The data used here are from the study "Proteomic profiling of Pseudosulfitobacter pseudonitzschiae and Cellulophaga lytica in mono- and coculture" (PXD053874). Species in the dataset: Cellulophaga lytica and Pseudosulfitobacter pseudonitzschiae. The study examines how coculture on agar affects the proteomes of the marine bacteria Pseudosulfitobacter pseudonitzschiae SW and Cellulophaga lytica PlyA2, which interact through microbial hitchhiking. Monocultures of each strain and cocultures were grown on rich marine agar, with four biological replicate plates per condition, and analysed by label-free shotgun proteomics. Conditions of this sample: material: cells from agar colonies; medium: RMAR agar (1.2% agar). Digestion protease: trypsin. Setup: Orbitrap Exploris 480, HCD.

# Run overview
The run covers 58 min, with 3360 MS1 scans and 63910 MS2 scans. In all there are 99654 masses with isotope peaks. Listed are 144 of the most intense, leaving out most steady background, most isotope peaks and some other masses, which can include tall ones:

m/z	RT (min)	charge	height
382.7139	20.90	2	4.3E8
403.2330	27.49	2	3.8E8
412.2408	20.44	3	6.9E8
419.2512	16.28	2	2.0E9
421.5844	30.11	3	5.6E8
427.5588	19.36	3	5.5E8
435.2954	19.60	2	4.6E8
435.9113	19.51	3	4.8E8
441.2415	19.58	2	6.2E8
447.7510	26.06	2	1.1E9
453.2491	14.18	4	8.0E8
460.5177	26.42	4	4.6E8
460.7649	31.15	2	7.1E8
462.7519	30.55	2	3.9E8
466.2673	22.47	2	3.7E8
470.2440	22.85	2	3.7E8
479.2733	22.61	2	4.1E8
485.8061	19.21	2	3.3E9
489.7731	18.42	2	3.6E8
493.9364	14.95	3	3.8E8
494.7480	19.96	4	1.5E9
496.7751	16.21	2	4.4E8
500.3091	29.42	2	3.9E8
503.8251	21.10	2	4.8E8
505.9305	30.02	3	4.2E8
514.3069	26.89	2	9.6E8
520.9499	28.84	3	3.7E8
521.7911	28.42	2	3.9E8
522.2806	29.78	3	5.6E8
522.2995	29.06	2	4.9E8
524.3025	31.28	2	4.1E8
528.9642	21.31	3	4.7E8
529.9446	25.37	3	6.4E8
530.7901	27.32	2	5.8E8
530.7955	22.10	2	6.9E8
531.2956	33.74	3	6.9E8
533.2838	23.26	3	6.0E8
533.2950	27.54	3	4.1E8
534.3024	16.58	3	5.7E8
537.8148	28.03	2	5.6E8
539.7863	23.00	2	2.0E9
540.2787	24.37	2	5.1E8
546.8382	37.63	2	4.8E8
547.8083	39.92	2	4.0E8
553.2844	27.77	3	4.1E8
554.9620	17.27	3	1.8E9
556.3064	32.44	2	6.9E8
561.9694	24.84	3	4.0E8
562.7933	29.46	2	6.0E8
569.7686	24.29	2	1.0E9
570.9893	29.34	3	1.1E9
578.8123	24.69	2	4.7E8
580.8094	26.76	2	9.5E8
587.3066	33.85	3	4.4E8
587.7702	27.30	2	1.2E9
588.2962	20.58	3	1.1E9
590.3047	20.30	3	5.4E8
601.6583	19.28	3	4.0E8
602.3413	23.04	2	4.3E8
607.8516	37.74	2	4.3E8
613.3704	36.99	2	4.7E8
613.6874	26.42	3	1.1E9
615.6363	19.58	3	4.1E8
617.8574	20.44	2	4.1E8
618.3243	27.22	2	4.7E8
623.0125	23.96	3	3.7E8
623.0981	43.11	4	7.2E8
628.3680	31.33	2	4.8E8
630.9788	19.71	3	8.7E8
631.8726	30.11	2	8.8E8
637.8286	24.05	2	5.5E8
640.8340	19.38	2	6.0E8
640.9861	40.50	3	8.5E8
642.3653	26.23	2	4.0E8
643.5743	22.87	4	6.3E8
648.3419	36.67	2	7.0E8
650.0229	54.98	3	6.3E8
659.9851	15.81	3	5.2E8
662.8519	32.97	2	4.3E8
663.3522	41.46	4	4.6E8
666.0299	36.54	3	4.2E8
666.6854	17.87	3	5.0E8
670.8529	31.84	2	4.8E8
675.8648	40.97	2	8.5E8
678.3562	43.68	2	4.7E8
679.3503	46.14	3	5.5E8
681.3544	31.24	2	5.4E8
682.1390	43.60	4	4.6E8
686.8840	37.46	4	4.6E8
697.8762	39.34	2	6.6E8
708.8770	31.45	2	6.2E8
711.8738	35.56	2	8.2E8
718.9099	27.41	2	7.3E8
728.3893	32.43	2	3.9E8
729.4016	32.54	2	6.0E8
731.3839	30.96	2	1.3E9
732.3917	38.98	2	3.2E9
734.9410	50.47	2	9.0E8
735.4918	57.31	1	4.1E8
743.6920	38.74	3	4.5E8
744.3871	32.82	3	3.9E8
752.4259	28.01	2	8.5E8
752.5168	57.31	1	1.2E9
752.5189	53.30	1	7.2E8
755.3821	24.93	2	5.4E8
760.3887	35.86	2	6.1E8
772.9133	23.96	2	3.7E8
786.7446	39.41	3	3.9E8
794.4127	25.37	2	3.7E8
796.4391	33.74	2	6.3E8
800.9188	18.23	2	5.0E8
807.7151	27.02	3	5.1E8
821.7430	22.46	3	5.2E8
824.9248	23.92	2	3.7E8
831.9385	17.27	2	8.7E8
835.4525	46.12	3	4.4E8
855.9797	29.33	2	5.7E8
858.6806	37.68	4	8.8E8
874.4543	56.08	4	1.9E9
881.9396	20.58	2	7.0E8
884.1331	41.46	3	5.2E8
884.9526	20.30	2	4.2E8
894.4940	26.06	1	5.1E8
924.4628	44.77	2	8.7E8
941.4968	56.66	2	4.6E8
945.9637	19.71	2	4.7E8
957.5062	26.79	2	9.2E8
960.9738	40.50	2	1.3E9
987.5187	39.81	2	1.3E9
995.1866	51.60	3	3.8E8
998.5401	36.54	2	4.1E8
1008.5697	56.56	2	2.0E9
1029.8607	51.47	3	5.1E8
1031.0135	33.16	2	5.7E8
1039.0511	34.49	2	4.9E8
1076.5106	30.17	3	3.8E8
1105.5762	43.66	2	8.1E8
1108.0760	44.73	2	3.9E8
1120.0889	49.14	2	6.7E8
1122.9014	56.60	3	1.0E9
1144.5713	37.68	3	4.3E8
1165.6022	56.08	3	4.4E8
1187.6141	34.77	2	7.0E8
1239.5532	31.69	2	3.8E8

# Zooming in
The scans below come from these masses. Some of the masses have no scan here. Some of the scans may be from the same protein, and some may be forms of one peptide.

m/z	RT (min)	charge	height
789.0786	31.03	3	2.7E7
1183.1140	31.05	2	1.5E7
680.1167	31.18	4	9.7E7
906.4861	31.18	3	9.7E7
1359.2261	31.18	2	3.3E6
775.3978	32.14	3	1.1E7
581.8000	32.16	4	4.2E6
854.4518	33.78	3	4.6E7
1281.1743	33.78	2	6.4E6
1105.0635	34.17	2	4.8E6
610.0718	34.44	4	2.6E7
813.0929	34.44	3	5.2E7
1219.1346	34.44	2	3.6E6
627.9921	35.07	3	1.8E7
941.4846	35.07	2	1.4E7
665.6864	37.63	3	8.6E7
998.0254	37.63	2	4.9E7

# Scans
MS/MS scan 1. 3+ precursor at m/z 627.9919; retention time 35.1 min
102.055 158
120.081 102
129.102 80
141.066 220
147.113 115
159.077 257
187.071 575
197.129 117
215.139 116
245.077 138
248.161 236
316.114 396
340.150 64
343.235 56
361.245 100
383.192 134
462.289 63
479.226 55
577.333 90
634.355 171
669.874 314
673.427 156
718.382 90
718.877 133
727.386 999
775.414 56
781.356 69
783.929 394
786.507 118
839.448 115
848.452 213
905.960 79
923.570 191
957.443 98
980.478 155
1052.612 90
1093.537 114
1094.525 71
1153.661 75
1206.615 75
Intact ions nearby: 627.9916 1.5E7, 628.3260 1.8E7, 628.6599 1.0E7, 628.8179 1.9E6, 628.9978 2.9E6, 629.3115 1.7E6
Call: ADEIDANTEHLAQLLTK, 99%
Peak identities:
102.055  immonium E
129.102  y1-H2O
147.113  y1
159.077  a2
187.071  b2
197.129  internal LT-H2O
215.139  internal LT
245.077  internal DE
248.161  y2
316.114  b3
343.235  y3-H2O
361.245  y3
462.289  y8^2+
577.333  y10^2+
634.355  y11^2+
669.874  y12^2+
673.427  y6
718.382  y13-H2O^2+
718.877  y13-NH3^2+
727.386  y13^2+
775.414  y14-NH3^2+
783.929  y14^2+
786.507  y7
839.448  y15-H2O^2+
848.452  y15^2+
905.960  y16^2+
923.570  y8
1052.612  y9
1153.661  y10

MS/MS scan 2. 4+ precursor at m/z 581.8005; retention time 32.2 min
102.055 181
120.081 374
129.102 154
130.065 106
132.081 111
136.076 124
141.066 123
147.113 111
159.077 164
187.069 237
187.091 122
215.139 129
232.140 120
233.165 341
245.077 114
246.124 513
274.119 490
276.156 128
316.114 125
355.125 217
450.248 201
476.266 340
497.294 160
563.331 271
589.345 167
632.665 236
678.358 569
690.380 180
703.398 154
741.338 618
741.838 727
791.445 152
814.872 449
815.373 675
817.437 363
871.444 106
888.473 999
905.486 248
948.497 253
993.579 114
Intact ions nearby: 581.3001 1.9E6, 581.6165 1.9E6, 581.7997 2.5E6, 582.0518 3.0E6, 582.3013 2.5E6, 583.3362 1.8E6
Compared with scan 1, this peptide measures about 442.22 Da heavier. Shared peaks include that scan's b2, b3 and y1. Moved by the same mass, divided by the ion's charge: scan 1's y2 to 690.380 (y6 here), y13^2+ to 948.497 (y17^2+ here).
Call: ADEIDANTEHLAQLLTKEQGK, 80%
Peak identities:
102.055  immonium E
129.102  y1-H2O
147.113  y1
159.077  a2
187.069  b2
316.114  b3
632.665  y17^3+
690.380  y6
948.497  y17^2+

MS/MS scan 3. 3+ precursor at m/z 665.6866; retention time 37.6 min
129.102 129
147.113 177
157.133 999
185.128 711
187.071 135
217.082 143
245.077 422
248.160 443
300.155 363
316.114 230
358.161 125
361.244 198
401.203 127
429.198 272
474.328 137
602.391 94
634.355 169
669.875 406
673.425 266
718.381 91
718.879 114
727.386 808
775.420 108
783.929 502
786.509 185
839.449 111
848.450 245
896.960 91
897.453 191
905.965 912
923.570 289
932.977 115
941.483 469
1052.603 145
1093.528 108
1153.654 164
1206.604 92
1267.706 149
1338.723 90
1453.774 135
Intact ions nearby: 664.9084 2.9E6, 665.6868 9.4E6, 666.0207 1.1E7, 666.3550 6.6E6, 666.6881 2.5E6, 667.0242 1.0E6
Compared with scan 1, the neutral mass is about 113.08 Da heavier. The peaks in common include that scan's y9, y10, y11^2+, y12^2+, y13^2+, y14^2+, y15^2+ and y16^2+. Shifted by that mass: that scan's b2 to 300.155 (b3 here), b3 to 429.198 (b4 here).
Call: LADEIDANTEHLAQLLTK, 99%
Peak identities:
129.102  y1-H2O
147.113  y1
157.133  a2
185.128  b2
187.071  internal AD
217.082  internal DE-CO
245.077  internal DE
248.160  y2
300.155  b3
316.114  internal ADE
358.161  internal DEI
361.244  y3
401.203  a4
429.198  b4
474.328  y4
602.391  y5
634.355  y11^2+
669.875  y12^2+
673.425  y6
718.381  y13-H2O^2+
718.879  y13-NH3^2+
727.386  y13^2+
775.420  y14-NH3^2+
783.929  y14^2+
786.509  y7
839.449  y15-H2O^2+
848.450  y15^2+
896.960  y16-H2O^2+
897.453  y16-NH3^2+
905.965  y16^2+
923.570  y8
932.977  y17-NH3^2+
941.483  y17^2+
1052.603  y9
1153.654  y10
1267.706  y11
1453.774  y13

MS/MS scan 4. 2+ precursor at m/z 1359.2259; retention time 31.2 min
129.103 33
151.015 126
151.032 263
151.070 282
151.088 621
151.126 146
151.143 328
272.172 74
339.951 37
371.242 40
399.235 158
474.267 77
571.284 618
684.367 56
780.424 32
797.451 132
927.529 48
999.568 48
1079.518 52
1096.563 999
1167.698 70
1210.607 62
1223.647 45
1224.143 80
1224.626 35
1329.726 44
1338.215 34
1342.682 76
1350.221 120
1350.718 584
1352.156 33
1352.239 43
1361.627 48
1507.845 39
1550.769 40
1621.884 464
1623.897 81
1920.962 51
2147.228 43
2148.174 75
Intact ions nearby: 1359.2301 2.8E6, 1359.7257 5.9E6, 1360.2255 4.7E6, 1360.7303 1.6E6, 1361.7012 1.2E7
Call: RIEGDIIPSDNPNEQIWIQKVPR, 90%
Peak identities:
272.172  y2
371.242  y3
399.235  b3
571.284  b5
684.367  b6
780.424  b7-NH3
797.451  b7
1096.563  b10
1167.698  y9
1210.607  b11
1223.647  b21^2+
1224.143  b21^2+ 13C
1224.626  y21^2+
1350.221  precursor-H2O^2+
1350.718  precursor-NH3^2+
1507.845  y12
1621.884  y13

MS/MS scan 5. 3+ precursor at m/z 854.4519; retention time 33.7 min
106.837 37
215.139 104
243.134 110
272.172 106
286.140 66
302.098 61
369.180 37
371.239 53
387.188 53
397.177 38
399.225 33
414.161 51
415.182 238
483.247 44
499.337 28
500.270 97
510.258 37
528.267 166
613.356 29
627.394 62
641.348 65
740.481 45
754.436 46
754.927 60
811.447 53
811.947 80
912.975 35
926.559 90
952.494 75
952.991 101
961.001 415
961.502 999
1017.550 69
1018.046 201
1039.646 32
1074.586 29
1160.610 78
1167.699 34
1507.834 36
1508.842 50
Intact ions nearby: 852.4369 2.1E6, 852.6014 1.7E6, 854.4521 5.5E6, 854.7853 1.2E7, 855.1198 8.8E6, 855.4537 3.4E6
Against scan 4, this peptide measures about 156.10 Da lighter. The peaks in common include that scan's y2, y3, y9 and y12. Shifted by that mass: scan 4's b3 to 243.134 (b2 here), b5 to 415.182 (b4 here), b6 to 528.267 (b5 here), b7 to 641.348 (b6 here).
Call: IEGDIIPSDNPNEQIWIQKVPR, 99%
Peak identities:
215.139  a2
243.134  b2
272.172  y2
286.140  internal GDI
302.098  internal EGD
371.239  y3
387.188  a4
397.177  b4-H2O
399.225  internal GDII
414.161  internal PSDN
415.182  b4
499.337  y4
500.270  a5
510.258  b5-H2O
528.267  b5
613.356  a6
627.394  y5
641.348  b6
740.481  y6
754.436  y12^2+
811.447  y13^2+
811.947  y13^2+ 13C
926.559  y7
952.494  y16-NH3^2+
952.991  y16-NH3^2+ 13C
961.001  y16^2+
1017.550  y17^2+
1039.646  y8
1167.699  y9
1507.834  y12
1508.842  y12 13C

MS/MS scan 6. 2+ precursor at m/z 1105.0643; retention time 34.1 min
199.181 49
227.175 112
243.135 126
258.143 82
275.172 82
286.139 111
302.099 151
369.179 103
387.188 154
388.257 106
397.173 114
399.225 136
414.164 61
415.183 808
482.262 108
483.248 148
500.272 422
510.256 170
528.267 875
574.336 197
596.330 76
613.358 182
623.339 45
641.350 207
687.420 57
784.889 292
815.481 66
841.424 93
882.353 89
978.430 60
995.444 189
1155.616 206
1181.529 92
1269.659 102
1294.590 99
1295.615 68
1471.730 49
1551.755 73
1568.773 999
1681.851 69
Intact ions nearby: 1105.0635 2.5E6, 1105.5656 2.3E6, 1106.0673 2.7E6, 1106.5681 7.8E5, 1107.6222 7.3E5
Relative to scan 5, this peptide measures about 352.22 Da lighter. Recurring here: scan 5's b2, b4, b5 and b6. Shifted by that mass: scan 5's y5 to 275.172 (y2 here), y6 to 388.257 (y3 here), y7 to 574.336 (y4 here), y8 to 687.420 (y5 here), y9 to 815.481 (y6 here).
Call: IEGDIIPSDNPNEQIWIQK, 99%
Peak identities:
199.181  internal II-CO
227.175  internal II
243.135  b2
258.143  y2-NH3
275.172  y2
286.139  internal GDI
302.099  internal EGD
387.188  a4
388.257  y3
397.173  b4-H2O
399.225  internal GDII
414.164  internal PSDN
415.183  b4
500.272  a5
510.256  b5-H2O
528.267  b5
574.336  y4
613.358  a6
623.339  b6-H2O
641.350  b6
687.420  y5
784.889  y13^2+
815.481  y6
841.424  y14^2+
1155.616  y9
1269.659  y10
1471.730  y12
1551.755  y13-NH3
1568.773  y13
1681.851  y14

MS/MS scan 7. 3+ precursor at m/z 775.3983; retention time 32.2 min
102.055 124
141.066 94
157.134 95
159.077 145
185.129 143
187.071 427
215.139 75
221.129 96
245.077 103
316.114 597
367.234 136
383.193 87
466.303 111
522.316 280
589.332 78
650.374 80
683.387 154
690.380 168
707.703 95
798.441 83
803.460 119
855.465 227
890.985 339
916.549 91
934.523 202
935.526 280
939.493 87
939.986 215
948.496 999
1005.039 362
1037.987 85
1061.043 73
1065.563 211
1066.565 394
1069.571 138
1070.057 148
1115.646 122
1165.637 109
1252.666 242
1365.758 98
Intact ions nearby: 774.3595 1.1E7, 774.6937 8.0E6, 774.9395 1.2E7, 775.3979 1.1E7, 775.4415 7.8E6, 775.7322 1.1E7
Compared with scan 1, the neutral mass is about 442.22 Da heavier. Recurring here: scan 1's b2 and b3. Shifted by that mass, divided by the ion's charge: scan 1's y1 to 589.332 (y5 here), y2 to 690.380 (y6 here), y3 to 803.460 (y7 here), y6 to 1115.646 (y10 here), y10^2+ to 798.441 (y14^2+ here).
Call: ADEIDANTEHLAQLLTKEQGK, 99%
Peak identities:
102.055  immonium E
157.134  internal LA-CO
159.077  a2
185.129  internal LA
187.071  b2
215.139  internal LT
245.077  internal DE
316.114  b3
589.332  y5
690.380  y6
798.441  y14^2+
803.460  y7
855.465  y15^2+
890.985  y16^2+
916.549  y8
939.493  y17-H2O^2+
939.986  y17-NH3^2+
948.496  y17^2+
1005.039  y18^2+
1069.571  y19^2+
1115.646  y10

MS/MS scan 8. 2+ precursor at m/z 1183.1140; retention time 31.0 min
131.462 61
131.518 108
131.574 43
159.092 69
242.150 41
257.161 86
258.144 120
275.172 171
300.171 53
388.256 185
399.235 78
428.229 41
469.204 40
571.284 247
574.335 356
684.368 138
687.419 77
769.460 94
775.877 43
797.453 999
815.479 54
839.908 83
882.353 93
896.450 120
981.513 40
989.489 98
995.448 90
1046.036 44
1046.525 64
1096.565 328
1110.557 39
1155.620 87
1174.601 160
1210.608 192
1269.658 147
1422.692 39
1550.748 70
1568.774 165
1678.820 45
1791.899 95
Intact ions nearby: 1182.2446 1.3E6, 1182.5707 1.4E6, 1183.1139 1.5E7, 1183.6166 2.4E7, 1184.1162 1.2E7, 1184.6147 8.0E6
Compared with scan 6, the neutral mass is about 156.10 Da heavier. Recurring here: scan 6's y2, y3, y4, y5, y6, y9, y10 and y13. Moved by the same mass: scan 6's b2 to 399.235 (b3 here), b4 to 571.284 (b5 here), b5 to 684.368 (b6 here), b6 to 797.453 (b7 here).
Call: RIEGDIIPSDNPNEQIWIQK, 99%
Peak identities:
159.092  immonium W
242.150  internal QI
257.161  y2-H2O
258.144  y2-NH3
275.172  y2
300.171  internal IW
388.256  y3
399.235  b3
428.229  internal QIW
469.204  internal PNEQ
571.284  b5
574.335  y4
684.368  b6
687.419  y5
769.460  a7
775.877  b14^2+
797.453  b7
815.479  y6
839.908  b15^2+
896.450  b16^2+
989.489  b17^2+
1046.036  b18^2+
1096.565  b10
1155.620  y9
1174.601  precursor-NH3^2+
1210.608  b11
1269.658  y10
1550.748  b14
1568.774  y13
1678.820  b15
1791.899  b16

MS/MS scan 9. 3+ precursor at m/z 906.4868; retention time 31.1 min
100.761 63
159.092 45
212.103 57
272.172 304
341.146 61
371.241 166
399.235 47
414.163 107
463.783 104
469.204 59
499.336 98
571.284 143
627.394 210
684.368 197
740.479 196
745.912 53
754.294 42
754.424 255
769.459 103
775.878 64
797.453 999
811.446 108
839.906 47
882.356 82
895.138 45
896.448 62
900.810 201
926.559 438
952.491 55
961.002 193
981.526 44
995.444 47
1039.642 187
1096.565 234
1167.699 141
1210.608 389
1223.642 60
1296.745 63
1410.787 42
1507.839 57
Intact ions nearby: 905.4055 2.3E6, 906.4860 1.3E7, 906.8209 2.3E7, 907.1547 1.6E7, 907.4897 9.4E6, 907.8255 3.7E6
Same neutral mass as scan 4, at another charge and at about the same time. Shared peaks include scan 4's b7, b10, b11, b21^2+, y2, y3, y9 and y12.
Call: RIEGDIIPSDNPNEQIWIQKVPR, 99%
Peak identities:
159.092  immonium W
212.103  internal NP
272.172  y2
341.146  internal PNE
371.241  y3
399.235  b3
414.163  internal PSDN
463.783  y7^2+
469.204  internal PNEQ
499.336  y4
571.284  b5
627.394  y5
684.368  b6
740.479  y6
745.912  y12-NH3^2+
754.424  y12^2+
769.459  a7
775.878  b14^2+
797.453  b7
811.446  y13^2+
839.906  b15^2+
896.448  b16^2+
900.810  precursor-NH3^3+
926.559  y7
952.491  y16-NH3^2+
961.002  y16^2+
1039.642  y8
1096.565  b10
1167.699  y9
1210.608  b11
1223.642  b21^2+
1296.745  y10
1410.787  y11
1507.839  y12

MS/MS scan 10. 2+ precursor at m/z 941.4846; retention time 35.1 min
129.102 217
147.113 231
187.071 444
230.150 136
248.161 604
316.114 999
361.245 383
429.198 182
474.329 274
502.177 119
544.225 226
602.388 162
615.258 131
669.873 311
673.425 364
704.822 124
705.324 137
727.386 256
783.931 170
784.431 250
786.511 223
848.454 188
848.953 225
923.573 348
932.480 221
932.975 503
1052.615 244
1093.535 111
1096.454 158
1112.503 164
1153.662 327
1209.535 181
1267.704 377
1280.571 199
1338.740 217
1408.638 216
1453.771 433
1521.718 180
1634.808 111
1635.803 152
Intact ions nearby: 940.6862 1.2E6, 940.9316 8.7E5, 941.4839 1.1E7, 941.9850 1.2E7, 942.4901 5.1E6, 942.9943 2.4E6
Same neutral mass as scan 1, in a different charge state and at about the same time. The peaks in common include scan 1's y7, y8, y9, y10, y12^2+, y13^2+, y14^2+ and y15^2+.
Call: ADEIDANTEHLAQLLTK, 99%
Peak identities:
129.102  y1-H2O
147.113  y1
187.071  b2
230.150  y2-H2O
248.161  y2
316.114  b3
361.245  y3
429.198  b4
474.329  y4
544.225  b5
602.388  y5
615.258  b6
669.873  y12^2+
673.425  y6
704.822  b13^2+
705.324  b13^2+ 13C
727.386  y13^2+
783.931  y14^2+
784.431  y14^2+ 13C
786.511  y7
848.454  y15^2+
848.953  y15^2+ 13C
923.573  y8
932.480  precursor-H2O^2+
932.975  precursor-NH3^2+
1052.615  y9
1096.454  b10
1153.662  y10
1209.535  b11
1267.704  y11
1280.571  b12
1338.740  y12
1408.638  b13
1453.771  y13
1521.718  b14
1634.808  b15
1635.803  b15 13C

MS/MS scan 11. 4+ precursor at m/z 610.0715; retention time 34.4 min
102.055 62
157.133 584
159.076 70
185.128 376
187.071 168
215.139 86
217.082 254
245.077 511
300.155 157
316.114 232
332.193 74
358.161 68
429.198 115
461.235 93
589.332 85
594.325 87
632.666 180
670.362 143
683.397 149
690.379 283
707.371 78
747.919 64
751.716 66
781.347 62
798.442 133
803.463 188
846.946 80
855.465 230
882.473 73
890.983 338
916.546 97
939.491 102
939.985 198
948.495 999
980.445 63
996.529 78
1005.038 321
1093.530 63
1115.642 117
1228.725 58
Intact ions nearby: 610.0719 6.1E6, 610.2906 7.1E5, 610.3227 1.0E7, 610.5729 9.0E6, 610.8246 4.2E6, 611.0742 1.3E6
Relative to scan 7, this peptide measures about 113.08 Da heavier. Shared peaks include scan 7's y7, y8, y10, y14^2+, y15^2+, y16^2+, y17^2+ and y18^2+. Shifted by that mass: scan 7's b2 to 300.155 (b3 here), b3 to 429.198 (b4 here).
Call: LADEIDANTEHLAQLLTKEQGK, 99%
Peak identities:
102.055  immonium E
157.133  a2
159.076  internal AD-CO
185.128  b2
187.071  internal AD
215.139  internal LT
217.082  internal DE-CO
245.077  internal DE
300.155  b3
316.114  internal ADE
332.193  y3
358.161  internal DEI
429.198  b4
461.235  y4
589.332  y5
594.325  y16^3+
632.666  y17^3+
670.362  y18^3+
683.397  y12^2+
690.379  y6
747.919  y13^2+
751.716  y20^3+
798.442  y14^2+
803.463  y7
846.946  y15-NH3^2+
855.465  y15^2+
882.473  y16-NH3^2+
890.983  y16^2+
916.546  y8
939.491  y17-H2O^2+
939.985  y17-NH3^2+
948.495  y17^2+
996.529  y18-NH3^2+
1005.038  y18^2+
1115.642  y10
1228.725  y11

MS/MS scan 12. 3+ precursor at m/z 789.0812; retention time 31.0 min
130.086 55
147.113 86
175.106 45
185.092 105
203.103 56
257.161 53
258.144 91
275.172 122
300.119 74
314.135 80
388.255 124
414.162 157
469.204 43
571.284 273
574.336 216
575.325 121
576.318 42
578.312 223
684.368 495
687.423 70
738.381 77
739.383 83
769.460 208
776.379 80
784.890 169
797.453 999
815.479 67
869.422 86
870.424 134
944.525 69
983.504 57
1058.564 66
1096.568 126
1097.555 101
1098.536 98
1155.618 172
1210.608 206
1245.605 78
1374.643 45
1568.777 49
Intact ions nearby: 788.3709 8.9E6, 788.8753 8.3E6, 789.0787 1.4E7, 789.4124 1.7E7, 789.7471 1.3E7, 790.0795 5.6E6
Same neutral mass as scan 8, in a different charge state and at about the same time. Recurring here: scan 8's b11, y2, y3, y4, y5, y6, y9 and y13.
Call: RIEGDIIPSDNPNEQIWIQK, 99%
Peak identities:
130.086  y1-NH3
147.113  y1
185.092  internal PS
257.161  y2-H2O
258.144  y2-NH3
275.172  y2
300.119  internal PSD
388.255  y3
414.162  internal PSDN
469.204  internal PNEQ
571.284  b5
574.336  y4
578.312  y9^2+
684.368  b6
687.423  y5
769.460  a7
776.379  y13-NH3^2+
784.890  y13^2+
797.453  b7
815.479  y6
944.525  y7
1058.564  y8
1096.568  b10
1155.618  y9
1210.608  b11
1568.777  y13

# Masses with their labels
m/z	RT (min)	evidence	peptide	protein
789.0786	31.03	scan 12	RIEGDIIPSDNPNEQIWIQK	Lactaldehyde dehydrogenase (F0RIC0)
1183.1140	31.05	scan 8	RIEGDIIPSDNPNEQIWIQK	Lactaldehyde dehydrogenase (F0RIC0)
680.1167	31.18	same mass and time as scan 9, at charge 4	RIEGDIIPSDNPNEQIWIQKVPR	Lactaldehyde dehydrogenase (F0RIC0)
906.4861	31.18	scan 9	RIEGDIIPSDNPNEQIWIQKVPR	Lactaldehyde dehydrogenase (F0RIC0)
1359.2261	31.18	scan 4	RIEGDIIPSDNPNEQIWIQKVPR	Lactaldehyde dehydrogenase (F0RIC0)
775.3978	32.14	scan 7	ADEIDANTEHLAQLLTKEQGK	Lactaldehyde dehydrogenase (F0RIC0)
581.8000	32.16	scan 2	ADEIDANTEHLAQLLTKEQGK (uncertain)	Lactaldehyde dehydrogenase (F0RIC0), if the peptide is right
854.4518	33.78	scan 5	IEGDIIPSDNPNEQIWIQKVPR	Lactaldehyde dehydrogenase (F0RIC0)
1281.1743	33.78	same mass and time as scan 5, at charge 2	IEGDIIPSDNPNEQIWIQKVPR	Lactaldehyde dehydrogenase (F0RIC0)
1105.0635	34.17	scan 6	IEGDIIPSDNPNEQIWIQK	Lactaldehyde dehydrogenase (F0RIC0)
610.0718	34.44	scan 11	LADEIDANTEHLAQLLTKEQGK	Lactaldehyde dehydrogenase (F0RIC0)
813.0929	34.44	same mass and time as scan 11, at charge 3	LADEIDANTEHLAQLLTKEQGK	Lactaldehyde dehydrogenase (F0RIC0)
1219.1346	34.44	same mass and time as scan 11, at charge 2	LADEIDANTEHLAQLLTKEQGK	Lactaldehyde dehydrogenase (F0RIC0)
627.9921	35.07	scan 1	ADEIDANTEHLAQLLTK	Lactaldehyde dehydrogenase (F0RIC0)
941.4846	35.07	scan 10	ADEIDANTEHLAQLLTK	Lactaldehyde dehydrogenase (F0RIC0)
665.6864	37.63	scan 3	LADEIDANTEHLAQLLTK	Lactaldehyde dehydrogenase (F0RIC0)
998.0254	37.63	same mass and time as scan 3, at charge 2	LADEIDANTEHLAQLLTK	Lactaldehyde dehydrogenase (F0RIC0)

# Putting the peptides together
- Scans 1, 3, 4, 5, 6, 7, 8, 9, 10, 11 and 12: 8 peptides of Lactaldehyde dehydrogenase (Celly_0411, F0RIC0). These scans cover residues 75-96 and 121-143 of its 484 residues. Scan 2 may belong here too.